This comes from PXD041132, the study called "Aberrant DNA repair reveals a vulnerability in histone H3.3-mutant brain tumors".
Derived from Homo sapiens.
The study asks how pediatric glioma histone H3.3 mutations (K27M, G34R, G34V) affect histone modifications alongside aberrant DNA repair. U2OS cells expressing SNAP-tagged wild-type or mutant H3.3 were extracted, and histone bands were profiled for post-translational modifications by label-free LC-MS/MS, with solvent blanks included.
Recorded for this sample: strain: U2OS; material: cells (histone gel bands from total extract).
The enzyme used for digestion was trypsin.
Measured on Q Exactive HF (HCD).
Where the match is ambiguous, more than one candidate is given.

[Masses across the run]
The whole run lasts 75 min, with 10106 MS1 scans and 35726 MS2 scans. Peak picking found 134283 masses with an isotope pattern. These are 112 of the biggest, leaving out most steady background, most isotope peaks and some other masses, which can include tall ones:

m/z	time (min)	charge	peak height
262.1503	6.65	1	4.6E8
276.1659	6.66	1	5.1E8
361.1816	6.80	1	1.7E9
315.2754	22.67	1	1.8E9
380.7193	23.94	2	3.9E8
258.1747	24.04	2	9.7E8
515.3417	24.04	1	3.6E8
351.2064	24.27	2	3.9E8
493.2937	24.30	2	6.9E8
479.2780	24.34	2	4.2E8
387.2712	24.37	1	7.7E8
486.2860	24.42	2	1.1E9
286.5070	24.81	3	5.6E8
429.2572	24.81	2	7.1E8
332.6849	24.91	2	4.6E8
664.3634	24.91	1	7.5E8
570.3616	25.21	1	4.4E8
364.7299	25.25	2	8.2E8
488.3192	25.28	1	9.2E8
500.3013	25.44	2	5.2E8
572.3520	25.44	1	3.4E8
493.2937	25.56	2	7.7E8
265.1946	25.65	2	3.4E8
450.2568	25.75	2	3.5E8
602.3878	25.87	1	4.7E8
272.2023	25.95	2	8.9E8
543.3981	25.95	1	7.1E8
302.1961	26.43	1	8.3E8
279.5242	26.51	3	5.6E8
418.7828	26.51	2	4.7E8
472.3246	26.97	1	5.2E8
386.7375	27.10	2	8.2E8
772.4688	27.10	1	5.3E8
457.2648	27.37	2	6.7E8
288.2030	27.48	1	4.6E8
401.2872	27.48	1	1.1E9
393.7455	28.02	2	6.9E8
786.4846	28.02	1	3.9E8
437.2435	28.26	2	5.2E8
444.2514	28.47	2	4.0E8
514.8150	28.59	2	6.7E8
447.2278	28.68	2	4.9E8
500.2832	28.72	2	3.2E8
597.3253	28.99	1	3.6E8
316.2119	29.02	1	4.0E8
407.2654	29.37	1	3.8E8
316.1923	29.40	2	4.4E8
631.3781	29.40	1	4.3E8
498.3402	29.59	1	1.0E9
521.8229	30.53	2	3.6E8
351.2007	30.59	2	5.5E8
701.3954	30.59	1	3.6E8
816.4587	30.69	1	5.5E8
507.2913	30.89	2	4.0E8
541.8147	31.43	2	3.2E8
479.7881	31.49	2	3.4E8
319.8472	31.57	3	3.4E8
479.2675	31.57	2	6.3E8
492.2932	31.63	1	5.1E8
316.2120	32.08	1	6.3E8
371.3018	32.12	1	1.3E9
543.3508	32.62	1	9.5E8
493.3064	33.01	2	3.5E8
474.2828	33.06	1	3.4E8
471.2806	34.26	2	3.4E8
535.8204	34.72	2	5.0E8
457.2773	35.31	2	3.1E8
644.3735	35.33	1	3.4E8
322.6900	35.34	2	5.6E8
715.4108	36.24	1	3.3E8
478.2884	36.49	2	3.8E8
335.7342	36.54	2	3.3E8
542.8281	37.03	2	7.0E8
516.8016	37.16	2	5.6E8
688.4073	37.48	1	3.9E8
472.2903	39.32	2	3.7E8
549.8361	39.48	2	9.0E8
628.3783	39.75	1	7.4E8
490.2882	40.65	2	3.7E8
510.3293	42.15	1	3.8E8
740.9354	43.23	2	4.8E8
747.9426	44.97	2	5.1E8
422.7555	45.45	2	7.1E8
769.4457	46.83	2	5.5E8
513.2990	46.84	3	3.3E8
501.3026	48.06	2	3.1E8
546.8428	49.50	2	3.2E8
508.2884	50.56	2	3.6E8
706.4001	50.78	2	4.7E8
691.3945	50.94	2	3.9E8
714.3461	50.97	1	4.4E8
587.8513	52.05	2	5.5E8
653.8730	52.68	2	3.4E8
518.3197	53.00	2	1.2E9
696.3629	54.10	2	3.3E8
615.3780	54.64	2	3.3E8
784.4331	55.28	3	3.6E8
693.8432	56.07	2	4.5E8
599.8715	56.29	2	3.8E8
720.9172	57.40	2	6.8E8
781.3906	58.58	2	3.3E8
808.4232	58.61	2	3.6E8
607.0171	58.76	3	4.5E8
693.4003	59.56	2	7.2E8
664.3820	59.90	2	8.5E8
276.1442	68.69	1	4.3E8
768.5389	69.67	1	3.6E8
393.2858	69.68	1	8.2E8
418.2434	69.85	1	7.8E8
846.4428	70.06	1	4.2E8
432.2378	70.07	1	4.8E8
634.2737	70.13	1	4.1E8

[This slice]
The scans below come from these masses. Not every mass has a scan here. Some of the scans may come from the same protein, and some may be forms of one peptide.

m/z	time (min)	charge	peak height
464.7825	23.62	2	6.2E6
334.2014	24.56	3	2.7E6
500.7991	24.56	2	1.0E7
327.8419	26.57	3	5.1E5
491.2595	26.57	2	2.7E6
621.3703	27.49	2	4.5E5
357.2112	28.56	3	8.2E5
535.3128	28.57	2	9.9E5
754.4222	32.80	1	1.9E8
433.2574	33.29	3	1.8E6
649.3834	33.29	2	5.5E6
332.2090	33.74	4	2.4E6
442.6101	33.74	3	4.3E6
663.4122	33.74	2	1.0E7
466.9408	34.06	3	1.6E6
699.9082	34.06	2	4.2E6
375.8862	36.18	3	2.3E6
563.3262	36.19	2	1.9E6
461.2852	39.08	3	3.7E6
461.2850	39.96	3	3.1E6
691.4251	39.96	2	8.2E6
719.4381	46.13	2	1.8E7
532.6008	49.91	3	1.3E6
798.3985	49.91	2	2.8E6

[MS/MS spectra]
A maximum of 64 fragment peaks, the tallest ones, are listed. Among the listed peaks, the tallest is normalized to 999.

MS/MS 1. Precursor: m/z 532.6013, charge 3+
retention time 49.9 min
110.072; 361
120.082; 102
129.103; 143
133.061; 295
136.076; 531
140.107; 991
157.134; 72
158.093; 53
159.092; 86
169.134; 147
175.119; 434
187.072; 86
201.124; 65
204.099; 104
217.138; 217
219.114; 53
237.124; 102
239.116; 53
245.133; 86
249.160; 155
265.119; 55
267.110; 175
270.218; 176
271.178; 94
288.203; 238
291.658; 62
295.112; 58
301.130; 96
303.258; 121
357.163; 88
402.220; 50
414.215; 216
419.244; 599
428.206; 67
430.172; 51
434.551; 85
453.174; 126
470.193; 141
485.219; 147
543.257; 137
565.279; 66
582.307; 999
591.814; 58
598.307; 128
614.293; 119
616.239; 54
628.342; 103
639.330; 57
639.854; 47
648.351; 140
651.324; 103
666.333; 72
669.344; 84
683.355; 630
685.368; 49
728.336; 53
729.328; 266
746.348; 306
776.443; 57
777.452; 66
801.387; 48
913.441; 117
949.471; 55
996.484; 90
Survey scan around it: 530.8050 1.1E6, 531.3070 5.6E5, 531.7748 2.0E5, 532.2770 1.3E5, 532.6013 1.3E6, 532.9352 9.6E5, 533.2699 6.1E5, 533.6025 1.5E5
Rank 1: LYHEADK(+56.03)TYMLR (0.90)
Peaks accounted for:
110.072 immonium H
136.076 immonium Y
158.093 y1-NH3+
175.119 y1+
187.072 int. AD
217.138 int. ML-CO
237.124 int. TY-CO
239.116 int. HE-CO
245.133 int. ML
249.160 a2+
265.119 int. TY
267.110 int. HE
271.178 y2-NH3+
288.203 y2+
291.658 y4++
295.112 int. YM
301.130 int. YH
402.220 y3-NH3+
414.215 b3+
419.244 y3+
430.172 int. YHE
453.174 int. HEAD
543.257 b4+
565.279 y4-NH3+
582.307 y4+
614.293 b5+
651.324 y10-H2O++
666.333 y5-NH3+
683.355 y5+
729.328 b6+
913.441 b7+
996.484 b8-H2O+

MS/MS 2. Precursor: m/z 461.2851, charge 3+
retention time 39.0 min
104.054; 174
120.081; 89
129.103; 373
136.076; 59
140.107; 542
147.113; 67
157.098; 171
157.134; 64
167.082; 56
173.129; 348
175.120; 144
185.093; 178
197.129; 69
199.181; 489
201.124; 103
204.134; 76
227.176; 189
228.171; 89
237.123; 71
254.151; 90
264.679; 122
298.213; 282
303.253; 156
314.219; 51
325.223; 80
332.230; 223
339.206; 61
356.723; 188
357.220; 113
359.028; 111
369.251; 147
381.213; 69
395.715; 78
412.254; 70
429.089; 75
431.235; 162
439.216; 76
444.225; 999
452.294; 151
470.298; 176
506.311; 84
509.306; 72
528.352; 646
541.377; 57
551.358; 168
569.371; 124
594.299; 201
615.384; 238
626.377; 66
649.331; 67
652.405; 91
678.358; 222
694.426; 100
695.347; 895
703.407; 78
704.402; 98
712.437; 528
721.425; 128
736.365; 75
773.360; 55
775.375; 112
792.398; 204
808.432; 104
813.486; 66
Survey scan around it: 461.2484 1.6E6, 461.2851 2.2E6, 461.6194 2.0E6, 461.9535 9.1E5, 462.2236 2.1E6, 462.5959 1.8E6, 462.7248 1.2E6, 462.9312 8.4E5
Rank 1: LK(+56.03)ATVTPSPVKGK (0.70)
Peaks accounted for:
129.103 y1-H2O+
147.113 y1+
204.134 y2+
264.679 y5++
298.213 b2+
314.219 y3-H2O+
325.223 int. PVK
332.230 y3+
356.723 y7++
369.251 b3+
381.213 int. PSPV
412.254 int. SPVK
470.298 b4+
509.306 int. PSPVK
528.352 y5+
551.358 b5-H2O+
569.371 b5+
615.384 y6+
652.405 b6-H2O+
694.426 y7-H2O+
712.437 y7+
813.486 y8+

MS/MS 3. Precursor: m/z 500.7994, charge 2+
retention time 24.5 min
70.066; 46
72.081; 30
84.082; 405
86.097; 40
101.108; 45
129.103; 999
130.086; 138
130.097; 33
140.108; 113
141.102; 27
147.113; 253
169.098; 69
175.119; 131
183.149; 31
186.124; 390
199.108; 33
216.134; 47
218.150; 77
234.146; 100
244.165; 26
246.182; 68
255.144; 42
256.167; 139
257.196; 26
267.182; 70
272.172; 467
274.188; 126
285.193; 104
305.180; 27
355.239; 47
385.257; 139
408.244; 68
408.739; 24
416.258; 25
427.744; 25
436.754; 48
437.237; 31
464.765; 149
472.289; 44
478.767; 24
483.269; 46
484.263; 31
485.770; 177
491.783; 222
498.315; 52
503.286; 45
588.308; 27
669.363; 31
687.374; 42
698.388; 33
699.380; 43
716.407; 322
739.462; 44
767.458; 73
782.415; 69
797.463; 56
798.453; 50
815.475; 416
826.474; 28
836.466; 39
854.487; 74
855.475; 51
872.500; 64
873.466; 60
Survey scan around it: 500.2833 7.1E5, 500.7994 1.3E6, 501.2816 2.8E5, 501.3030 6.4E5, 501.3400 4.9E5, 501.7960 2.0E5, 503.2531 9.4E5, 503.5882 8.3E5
Rank 1: GKVGRPTASK (0.99)
Peaks accounted for:
70.066 immonium P
72.081 immonium V
84.082 immonium K-NH3
101.108 immonium K
129.103 y1-H2O+
130.086 y1-NH3+
147.113 y1+
169.098 b2-NH3+
186.124 b2+
216.134 y2-H2O+
234.146 y2+
257.196 a3+
267.182 b3-H2O+
285.193 b3+
305.180 y3+
408.244 y8++
427.744 b9++
472.289 y9++
498.315 b5+
503.286 y5+
699.380 y7-NH3+
716.407 y7+
739.462 a8+
767.458 b8+
797.463 y8-H2O+
798.453 y8-NH3+
815.475 y8+
854.487 b9+

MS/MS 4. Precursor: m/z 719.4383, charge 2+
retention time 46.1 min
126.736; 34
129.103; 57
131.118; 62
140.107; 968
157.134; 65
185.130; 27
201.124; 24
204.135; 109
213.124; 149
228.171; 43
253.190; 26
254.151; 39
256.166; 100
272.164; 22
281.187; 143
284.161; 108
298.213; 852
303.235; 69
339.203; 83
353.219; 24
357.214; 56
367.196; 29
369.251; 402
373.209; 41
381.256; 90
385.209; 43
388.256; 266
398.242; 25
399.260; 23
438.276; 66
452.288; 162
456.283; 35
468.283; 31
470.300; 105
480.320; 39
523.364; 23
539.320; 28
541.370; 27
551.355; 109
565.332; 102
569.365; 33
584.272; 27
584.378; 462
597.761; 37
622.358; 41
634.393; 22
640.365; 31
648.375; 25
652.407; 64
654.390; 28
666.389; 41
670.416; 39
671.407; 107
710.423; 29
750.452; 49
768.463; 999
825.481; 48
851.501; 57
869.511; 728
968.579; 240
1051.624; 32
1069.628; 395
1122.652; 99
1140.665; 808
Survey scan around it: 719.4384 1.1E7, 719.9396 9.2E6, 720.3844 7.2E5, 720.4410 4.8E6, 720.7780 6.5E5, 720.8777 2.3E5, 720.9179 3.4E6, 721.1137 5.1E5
Rank 1: LK(+56.03)ATVTPSPVK(+56.03)GK (0.90)
Peaks accounted for:
129.103 y1-H2O+
201.124 int. TV
204.135 y2+
228.171 int. K(+56.03)A-CO
256.166 int. K(+56.03)A
281.187 b2-NH3+
284.161 int. SPV
298.213 b2+
339.203 int. K(+56.03)AT-H2O
357.214 int. K(+56.03)AT
369.251 b3+
373.209 int. ATVT
385.209 int. VTPS
388.256 y3+
452.288 b4-H2O+
456.283 int. K(+56.03)ATV
468.283 int. SPVK(+56.03)
470.300 b4+
541.370 a5+
551.355 b5-H2O+
565.332 int. PSPVK(+56.03)
569.365 b5+
584.378 y5+
622.358 int. PSPVK(+56.03)G
652.407 b6-H2O+
654.390 y6-NH3+
670.416 b6+
671.407 y6+
768.463 y7+
851.501 y8-H2O+
869.511 y8+
968.579 y9+
1051.624 y10-H2O+
1069.628 y10+
1122.652 y11-H2O+
1140.665 y11+

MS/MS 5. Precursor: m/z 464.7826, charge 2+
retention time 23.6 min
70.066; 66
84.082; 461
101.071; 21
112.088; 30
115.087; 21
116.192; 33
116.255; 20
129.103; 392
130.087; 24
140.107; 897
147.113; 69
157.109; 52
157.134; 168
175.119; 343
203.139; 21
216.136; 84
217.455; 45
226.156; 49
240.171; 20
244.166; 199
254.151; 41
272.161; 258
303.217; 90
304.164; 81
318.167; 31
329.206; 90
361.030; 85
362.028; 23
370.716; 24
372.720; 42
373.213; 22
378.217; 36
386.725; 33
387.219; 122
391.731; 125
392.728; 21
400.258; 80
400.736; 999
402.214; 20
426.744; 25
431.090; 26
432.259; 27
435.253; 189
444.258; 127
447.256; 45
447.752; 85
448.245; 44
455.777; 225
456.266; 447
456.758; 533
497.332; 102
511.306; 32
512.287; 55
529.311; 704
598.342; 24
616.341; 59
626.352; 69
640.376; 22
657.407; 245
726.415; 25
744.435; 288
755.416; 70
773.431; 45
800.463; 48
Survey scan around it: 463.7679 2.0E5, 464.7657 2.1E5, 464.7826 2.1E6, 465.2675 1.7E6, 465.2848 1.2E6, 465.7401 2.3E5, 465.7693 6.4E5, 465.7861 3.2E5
Rank 1: K(+56.03)SKPERK (0.75); alternatively (+56.03)-KSKPERK (0.05)
These differ only in where the modification sits.
Peaks accounted for (first sequence):
70.066 immonium P
84.082 immonium K-NH3
112.088 immonium R-NH3
129.103 y1-H2O+
130.087 y1-NH3+
147.113 y1+
157.134 a1+
244.166 a2+
254.151 b2-H2O+
272.161 b2+
303.217 y2+
329.206 y5++
372.720 y6++
391.731 b6++
400.258 b3+
432.259 y3+
455.777 p-H2O++
456.266 p-NH3++
511.306 y4-H2O+
512.287 y4-NH3+
529.311 y4+
626.352 b5+
640.376 y5-NH3+
657.407 y5+
744.435 y6+

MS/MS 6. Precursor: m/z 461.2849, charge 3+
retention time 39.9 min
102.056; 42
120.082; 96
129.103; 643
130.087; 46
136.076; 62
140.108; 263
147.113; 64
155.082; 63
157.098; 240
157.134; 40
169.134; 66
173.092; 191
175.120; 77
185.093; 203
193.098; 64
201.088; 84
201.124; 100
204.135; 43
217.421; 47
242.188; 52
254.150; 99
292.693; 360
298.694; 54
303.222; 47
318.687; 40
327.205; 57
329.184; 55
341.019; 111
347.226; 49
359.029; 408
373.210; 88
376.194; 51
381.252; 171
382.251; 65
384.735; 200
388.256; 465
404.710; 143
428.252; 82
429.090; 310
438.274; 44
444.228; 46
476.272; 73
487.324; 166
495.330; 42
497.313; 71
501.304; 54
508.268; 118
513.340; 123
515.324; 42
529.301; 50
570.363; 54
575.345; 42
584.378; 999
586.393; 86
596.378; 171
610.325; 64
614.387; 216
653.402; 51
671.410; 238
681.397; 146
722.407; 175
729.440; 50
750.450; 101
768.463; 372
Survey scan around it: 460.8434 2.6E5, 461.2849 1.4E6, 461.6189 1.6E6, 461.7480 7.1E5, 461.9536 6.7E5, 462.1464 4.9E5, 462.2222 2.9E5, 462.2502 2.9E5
Compared with scan 4, this peptide measures about 56.03 Da lighter. Recurring here: that scan's y2+, y3+, y5+, y6+ and y7+. Shifted by that mass: scan 4's b2+ to 242.188, b5+ to 513.340, b6+ to 614.387.
Rank 1: LKATVTPSPVK(+56.03)GK (0.90)
Peaks accounted for:
129.103 y1-H2O+
130.087 y1-NH3+
147.113 y1+
155.082 int. AT-H2O
157.098 int. PS-CO
173.092 int. AT
185.093 int. PS
201.124 int. TV
204.135 y2+
242.188 b2+
292.693 y5++
298.694 b6-H2O++
327.205 y6-H2O++
373.210 int. ATVT
381.252 int. PVK(+56.03)
384.735 y7++
388.256 y3+
438.274 int. PVK(+56.03)G
487.324 y4+
495.330 b5-H2O+
513.340 b5+
584.378 y5+
586.393 a6+
596.378 b6-H2O+
614.387 b6+
653.402 y6-H2O+
671.410 y6+
750.450 y7-H2O+
768.463 y7+

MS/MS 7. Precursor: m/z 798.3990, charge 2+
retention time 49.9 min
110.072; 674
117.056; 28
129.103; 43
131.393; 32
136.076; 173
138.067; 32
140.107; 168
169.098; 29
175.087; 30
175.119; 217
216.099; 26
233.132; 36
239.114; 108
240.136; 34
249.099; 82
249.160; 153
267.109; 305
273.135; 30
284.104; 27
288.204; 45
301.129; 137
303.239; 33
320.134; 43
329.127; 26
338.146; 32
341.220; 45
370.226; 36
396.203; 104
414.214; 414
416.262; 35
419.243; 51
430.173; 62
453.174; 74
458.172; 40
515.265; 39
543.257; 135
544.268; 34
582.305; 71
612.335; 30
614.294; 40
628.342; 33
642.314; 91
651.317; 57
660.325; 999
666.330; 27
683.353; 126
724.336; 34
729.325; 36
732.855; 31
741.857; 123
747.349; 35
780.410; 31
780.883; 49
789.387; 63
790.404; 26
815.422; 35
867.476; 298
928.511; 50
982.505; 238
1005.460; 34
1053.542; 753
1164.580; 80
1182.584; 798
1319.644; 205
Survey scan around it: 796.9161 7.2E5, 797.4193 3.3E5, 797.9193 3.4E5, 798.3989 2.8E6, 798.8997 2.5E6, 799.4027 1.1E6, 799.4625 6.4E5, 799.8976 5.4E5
The same neutral mass as scan 1, at another charge and at about the same time. Shared peaks include scan 1's b4+, b5+, b6+, y1+, y2+, y3+, y4+ and y5+.
Rank 1: LYHEADK(+56.03)TYMLR (0.90)
Peaks accounted for:
110.072 immonium H
136.076 immonium Y
175.119 y1+
239.114 int. HE-CO
249.099 int. HE-H2O
249.160 a2+
267.109 int. HE
273.135 int. YH-CO
288.204 y2+
301.129 int. YH
320.134 int. HEA-H2O
338.146 int. HEA
396.203 b3-H2O+
414.214 b3+
419.243 y3+
430.173 int. YHE
453.174 int. HEAD
515.265 a4+
543.257 b4+
582.305 y4+
614.294 b5+
651.317 y10-H2O++
660.325 y10++
666.330 y5-NH3+
683.353 y5+
729.325 b6+
732.855 y11-H2O++
741.857 y11++
789.387 p-H2O++
867.476 y6+
982.505 y7+
1053.542 y8+
1164.580 y9-H2O+
1182.584 y9+
1319.644 y10+

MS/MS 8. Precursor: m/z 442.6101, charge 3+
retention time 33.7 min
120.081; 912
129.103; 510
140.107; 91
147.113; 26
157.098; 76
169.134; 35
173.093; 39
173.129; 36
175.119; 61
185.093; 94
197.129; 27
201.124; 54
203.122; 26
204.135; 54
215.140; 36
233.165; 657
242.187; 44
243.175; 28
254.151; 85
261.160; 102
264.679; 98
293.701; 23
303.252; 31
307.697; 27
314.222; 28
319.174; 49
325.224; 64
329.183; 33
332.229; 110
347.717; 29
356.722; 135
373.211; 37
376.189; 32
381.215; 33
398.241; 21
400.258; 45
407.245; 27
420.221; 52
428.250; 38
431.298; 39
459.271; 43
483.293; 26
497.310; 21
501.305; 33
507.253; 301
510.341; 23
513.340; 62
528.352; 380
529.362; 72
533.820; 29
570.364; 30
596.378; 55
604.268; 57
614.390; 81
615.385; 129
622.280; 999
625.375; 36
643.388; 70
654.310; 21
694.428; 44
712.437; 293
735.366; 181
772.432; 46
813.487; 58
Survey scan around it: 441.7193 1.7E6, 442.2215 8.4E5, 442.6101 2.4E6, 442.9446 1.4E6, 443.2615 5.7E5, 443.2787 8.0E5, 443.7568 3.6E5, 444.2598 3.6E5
Relative to scan 6, the neutral mass is about 56.02 Da lighter. Shared peaks include scan 6's b2+, b5+, b6+, y1+ and y2+. Moved by the same mass, divided by the ion's charge: that scan's y3+ to 332.229, y4+ to 431.298, y5+ to 528.352, y5++ to 264.679, y6+ to 615.385.
Rank 1: LKATVTPSPVKGK (0.99)
Peaks accounted for:
129.103 y1-H2O+
147.113 y1+
204.135 y2+
242.187 b2+
264.679 y5++
307.697 b6++
314.222 y3-H2O+
325.224 int. PVK
332.229 y3+
356.722 y7++
373.211 int. ATVT
381.215 int. PSPV
398.241 y8-H2O++
400.258 int. KATV
407.245 y8++
431.298 y4+
513.340 b5+
528.352 y5+
533.820 y11-H2O++
596.378 b6-H2O+
614.390 b6+
615.385 y6+
694.428 y7-H2O+
712.437 y7+
813.487 y8+

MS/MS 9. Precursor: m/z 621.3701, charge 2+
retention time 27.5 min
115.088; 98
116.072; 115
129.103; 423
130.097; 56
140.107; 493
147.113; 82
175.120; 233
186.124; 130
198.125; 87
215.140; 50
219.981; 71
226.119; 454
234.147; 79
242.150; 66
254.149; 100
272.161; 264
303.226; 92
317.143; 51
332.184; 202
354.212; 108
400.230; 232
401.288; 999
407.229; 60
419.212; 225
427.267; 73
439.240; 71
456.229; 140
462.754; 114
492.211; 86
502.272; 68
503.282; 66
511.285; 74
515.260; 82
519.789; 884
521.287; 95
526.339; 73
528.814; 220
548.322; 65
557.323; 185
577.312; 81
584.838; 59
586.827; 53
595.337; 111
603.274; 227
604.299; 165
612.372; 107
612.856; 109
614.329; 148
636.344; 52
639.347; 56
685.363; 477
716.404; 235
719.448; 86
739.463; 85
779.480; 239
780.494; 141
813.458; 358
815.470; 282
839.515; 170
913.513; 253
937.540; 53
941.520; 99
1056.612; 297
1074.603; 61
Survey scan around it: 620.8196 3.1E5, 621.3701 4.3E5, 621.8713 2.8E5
Compared with scan 3, the neutral mass is about 241.14 Da heavier. Recurring here: that scan's b2+, y1+, y2+, y5+, y7+ and y8+. Moved by the same mass, divided by the ion's charge: scan 3's b3+ to 526.339 (b5+ here), b5+ to 739.463 (b7+ here), b9++ to 548.322 (b11++ here), y8++ to 528.814 (y10++ here).
Rank 1: GKGK(+56.03)VGRPTASK (0.80)
Peaks accounted for:
129.103 y1-H2O+
147.113 y1+
186.124 b2+
226.119 b3-NH3+
234.147 y2+
427.267 b4+
503.282 y5+
526.339 b5+
528.814 y10++
548.322 b11++
612.372 p-H2O++
612.856 p-NH3++
716.404 y7+
739.463 b7+
815.470 y8+
937.540 b9+
1056.612 y10+

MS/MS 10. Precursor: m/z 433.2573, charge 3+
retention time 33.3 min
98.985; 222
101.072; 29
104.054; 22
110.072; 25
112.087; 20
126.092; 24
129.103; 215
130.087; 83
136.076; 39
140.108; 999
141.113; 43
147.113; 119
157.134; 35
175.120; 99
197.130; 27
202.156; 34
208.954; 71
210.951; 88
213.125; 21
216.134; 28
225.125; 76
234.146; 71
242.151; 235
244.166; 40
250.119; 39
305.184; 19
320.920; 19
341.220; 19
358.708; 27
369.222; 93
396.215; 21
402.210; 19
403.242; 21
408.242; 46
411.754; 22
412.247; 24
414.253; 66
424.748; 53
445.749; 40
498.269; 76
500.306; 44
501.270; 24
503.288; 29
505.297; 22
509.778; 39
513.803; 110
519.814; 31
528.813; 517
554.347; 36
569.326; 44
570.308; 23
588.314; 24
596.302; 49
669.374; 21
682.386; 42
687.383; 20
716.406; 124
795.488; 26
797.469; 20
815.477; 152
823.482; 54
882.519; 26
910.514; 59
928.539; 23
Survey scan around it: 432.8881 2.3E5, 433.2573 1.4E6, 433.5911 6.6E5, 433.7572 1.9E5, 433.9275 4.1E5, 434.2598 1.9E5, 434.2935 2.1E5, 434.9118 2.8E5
Relative to scan 3, the neutral mass is about 297.17 Da heavier. The peaks in common include that scan's y1+, y2+, y3+, y5+, y7+, y8+ and y8++. Shifted by that mass: that scan's b5+ to 795.488 (b7+ here).
Rank 1: GK(+56.03)GK(+56.03)VGRPTASK (0.90)
Peaks accounted for:
112.087 immonium R-NH3
129.103 y1-H2O+
130.087 y1-NH3+
147.113 y1+
216.134 y2-H2O+
225.125 b2-NH3+
234.146 y2+
242.151 b2+
305.184 y3+
341.220 int. GK(+56.03)V
358.708 y7++
408.242 y8++
414.253 y11+++
500.306 y9++
503.288 y5+
519.814 y10-H2O++
528.813 y10++
716.406 y7+
795.488 b7+
797.469 y8-H2O+
815.477 y8+

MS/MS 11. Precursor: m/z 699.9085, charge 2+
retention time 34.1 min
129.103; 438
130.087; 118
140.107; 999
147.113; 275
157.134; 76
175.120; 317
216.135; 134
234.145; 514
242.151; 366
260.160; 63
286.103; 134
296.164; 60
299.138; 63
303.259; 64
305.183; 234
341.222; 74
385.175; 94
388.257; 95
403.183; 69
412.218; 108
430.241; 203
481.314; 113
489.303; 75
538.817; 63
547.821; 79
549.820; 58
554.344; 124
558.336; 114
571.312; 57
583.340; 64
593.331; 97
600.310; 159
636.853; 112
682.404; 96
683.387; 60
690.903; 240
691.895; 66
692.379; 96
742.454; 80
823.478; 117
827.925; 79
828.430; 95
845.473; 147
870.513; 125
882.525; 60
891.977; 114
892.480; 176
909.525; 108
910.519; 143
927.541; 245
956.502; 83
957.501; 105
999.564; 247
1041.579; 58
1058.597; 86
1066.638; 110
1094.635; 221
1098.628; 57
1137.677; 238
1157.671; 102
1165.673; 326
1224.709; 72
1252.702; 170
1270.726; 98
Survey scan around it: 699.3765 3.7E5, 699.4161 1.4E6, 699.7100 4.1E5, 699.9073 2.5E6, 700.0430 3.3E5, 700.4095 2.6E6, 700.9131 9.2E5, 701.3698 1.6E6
Compared with scan 3, the neutral mass is about 398.22 Da heavier. Shared peaks include scan 3's y1+, y2+ and y3+. Shifted by that mass: that scan's b8+ to 1165.673 (b11+ here), b9+ to 1252.702 (b12+ here).
Rank 1: GK(+56.03)VGRPTASK(+56.03)ASK (0.90)
Peaks accounted for:
129.103 y1-H2O+
130.087 y1-NH3+
147.113 y1+
216.135 y2-H2O+
234.145 y2+
242.151 b2+
305.183 y3+
341.222 b3+
489.303 y4+
538.817 b10-H2O++
547.821 b10++
554.344 b5+
583.340 b11++
690.903 p-H2O++
823.478 b8+
845.473 y8+
910.519 b9+
1041.579 y10-NH3+
1058.597 y10+
1066.638 a10+
1094.635 b10+
1137.677 a11+
1157.671 y11+
1165.673 b11+
1224.709 a12+
1252.702 b12+

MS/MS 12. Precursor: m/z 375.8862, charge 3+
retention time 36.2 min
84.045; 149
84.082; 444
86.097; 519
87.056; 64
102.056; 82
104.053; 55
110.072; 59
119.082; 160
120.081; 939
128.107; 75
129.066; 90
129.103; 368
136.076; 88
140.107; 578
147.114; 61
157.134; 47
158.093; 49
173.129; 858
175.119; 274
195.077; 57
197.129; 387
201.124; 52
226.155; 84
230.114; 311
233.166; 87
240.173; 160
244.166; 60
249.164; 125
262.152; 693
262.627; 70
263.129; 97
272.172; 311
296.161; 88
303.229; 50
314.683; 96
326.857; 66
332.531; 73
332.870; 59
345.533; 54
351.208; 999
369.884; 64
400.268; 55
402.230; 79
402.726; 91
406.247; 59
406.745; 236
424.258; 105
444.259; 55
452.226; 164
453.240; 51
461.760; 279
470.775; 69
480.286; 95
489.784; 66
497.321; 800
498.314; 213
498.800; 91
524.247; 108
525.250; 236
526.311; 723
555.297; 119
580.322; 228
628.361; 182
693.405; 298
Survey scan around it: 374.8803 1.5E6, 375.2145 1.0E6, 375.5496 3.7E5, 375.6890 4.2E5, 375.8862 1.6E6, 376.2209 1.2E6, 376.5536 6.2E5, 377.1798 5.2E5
Rank 1: EK(+56.03)K(+56.03)MPKPR (0.90)
Peaks accounted for:
84.045 immonium E-H2O
84.082 immonium K-NH3
102.056 a1+
104.053 immonium M
158.093 y1-NH3+
175.119 y1+
249.164 y4++
272.172 y2+
296.161 b2-H2O+
314.683 y5++
332.870 y7+++
369.884 p-H2O+++
400.268 y3+
406.745 y6++
480.286 b3-H2O+
497.321 y4+
498.800 y7++
628.361 y5+

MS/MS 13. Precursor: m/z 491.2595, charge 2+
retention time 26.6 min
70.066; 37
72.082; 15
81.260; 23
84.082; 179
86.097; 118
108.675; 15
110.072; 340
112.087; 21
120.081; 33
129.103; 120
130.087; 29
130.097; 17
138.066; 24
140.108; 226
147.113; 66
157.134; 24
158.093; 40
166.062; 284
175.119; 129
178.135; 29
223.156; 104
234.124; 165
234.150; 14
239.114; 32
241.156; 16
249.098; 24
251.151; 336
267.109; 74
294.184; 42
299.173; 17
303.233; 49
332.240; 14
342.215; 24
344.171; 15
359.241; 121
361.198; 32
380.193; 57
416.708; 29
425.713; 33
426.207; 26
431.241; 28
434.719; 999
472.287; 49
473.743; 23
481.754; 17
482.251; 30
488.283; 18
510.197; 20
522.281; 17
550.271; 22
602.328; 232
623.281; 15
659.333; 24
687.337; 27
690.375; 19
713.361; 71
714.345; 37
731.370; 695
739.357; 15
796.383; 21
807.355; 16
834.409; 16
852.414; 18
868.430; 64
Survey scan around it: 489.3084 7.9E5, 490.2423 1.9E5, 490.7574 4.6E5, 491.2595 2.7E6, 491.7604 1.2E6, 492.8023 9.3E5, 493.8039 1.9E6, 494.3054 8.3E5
Rank 1: IHENEK(+56.03)R (0.90)
Peaks accounted for:
86.097 immonium L/I
110.072 immonium H
112.087 immonium R-NH3
158.093 y1-NH3+
175.119 y1+
223.156 a2+
239.114 int. HE-CO
249.098 int. HE-H2O
251.151 b2+
267.109 int. HE
342.215 y2-NH3+
359.241 y2+
380.193 b3+
425.713 y6-H2O++
426.207 y6-NH3++
434.719 y6++
482.251 p-H2O++
488.283 y3+
510.197 int. HENE
602.328 y4+
623.281 b5+
713.361 y5-H2O+
714.345 y5-NH3+
731.370 y5+
868.430 y6+

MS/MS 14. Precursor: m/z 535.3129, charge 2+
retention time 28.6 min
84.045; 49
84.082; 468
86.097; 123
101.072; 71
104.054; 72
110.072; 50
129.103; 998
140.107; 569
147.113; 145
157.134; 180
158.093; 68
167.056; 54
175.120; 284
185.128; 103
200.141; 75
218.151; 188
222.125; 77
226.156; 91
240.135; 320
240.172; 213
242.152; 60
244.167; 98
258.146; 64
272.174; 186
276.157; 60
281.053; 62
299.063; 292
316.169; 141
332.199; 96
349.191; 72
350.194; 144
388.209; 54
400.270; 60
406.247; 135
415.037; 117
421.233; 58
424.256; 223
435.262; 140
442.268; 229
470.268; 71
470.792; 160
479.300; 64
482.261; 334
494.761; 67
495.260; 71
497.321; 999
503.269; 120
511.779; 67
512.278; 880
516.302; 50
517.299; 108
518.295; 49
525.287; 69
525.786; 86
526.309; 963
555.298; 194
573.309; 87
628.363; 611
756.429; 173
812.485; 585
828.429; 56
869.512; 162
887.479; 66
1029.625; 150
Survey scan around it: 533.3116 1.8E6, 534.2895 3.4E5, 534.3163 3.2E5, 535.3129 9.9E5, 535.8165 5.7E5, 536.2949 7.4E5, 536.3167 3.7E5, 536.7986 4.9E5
Relative to scan 12, the neutral mass is about 56.03 Da lighter. Recurring here: scan 12's y1+, y2+, y3+, y4+ and y5+. Moved by the same mass, divided by the ion's charge: scan 12's y7++ to 470.792.
Rank 1: EKK(+56.03)MPKPR (0.90)
Peaks accounted for:
84.045 immonium E-H2O
84.082 immonium K-NH3
104.054 immonium M
158.093 y1-NH3+
175.120 y1+
226.156 int. PK
240.135 b2-H2O+
258.146 b2+
272.174 y2+
316.169 int. K(+56.03)M
400.270 y3+
424.256 b3-H2O+
442.268 b3+
470.792 y7++
497.321 y4+
526.309 p-H2O++
555.298 b4-H2O+
573.309 b4+
628.363 y5+
812.485 y6+

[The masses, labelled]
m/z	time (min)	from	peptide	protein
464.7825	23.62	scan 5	K(+56.03)SKPERK (site uncertain)	NUCKS1
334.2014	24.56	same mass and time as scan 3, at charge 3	GKVGRPTASK	NUCKS1
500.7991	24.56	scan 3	GKVGRPTASK	NUCKS1
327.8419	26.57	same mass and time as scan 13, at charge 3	IHENEK(+56.03)R	SPARC
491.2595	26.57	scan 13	IHENEK(+56.03)R	SPARC
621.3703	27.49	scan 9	GKGK(+56.03)VGRPTASK (uncertain)	NUCKS1, if the peptide is right
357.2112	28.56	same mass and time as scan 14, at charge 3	EKK(+56.03)MPKPR	NUCKS1
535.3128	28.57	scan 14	EKK(+56.03)MPKPR	NUCKS1
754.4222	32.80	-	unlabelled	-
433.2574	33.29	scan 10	GK(+56.03)GK(+56.03)VGRPTASK	NUCKS1
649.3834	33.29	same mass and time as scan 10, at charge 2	GK(+56.03)GK(+56.03)VGRPTASK	NUCKS1
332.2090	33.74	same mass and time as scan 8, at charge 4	LKATVTPSPVKGK	NUCKS1
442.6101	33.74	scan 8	LKATVTPSPVKGK	NUCKS1
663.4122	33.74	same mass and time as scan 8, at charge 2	LKATVTPSPVKGK	NUCKS1
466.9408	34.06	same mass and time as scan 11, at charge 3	GK(+56.03)VGRPTASK(+56.03)ASK	NUCKS1
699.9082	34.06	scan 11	GK(+56.03)VGRPTASK(+56.03)ASK	NUCKS1
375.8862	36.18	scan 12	EK(+56.03)K(+56.03)MPKPR	NUCKS1
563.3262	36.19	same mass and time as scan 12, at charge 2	EK(+56.03)K(+56.03)MPKPR	NUCKS1
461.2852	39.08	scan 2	LK(+56.03)ATVTPSPVKGK (uncertain)	NUCKS1, if the peptide is right
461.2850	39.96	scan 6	LKATVTPSPVK(+56.03)GK	NUCKS1
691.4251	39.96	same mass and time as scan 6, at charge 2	LKATVTPSPVK(+56.03)GK	NUCKS1
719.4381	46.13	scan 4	LK(+56.03)ATVTPSPVK(+56.03)GK	NUCKS1
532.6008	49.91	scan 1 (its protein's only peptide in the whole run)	LYHEADK(+56.03)TYMLR	TIPRL (rests on one peptide)
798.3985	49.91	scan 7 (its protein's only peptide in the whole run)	LYHEADK(+56.03)TYMLR	TIPRL (rests on one peptide)

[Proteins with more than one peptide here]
- Scans 3, 4, 5, 6, 8, 10, 11, 12 and 14: 6 peptides of Nuclear ubiquitous casein and cyclin-dependent kinase substrate 1 (NUCKS1, Q9H1E3). These scans cover residues 159-199 of its 243 residues. Scans 2 and 9 may belong here too.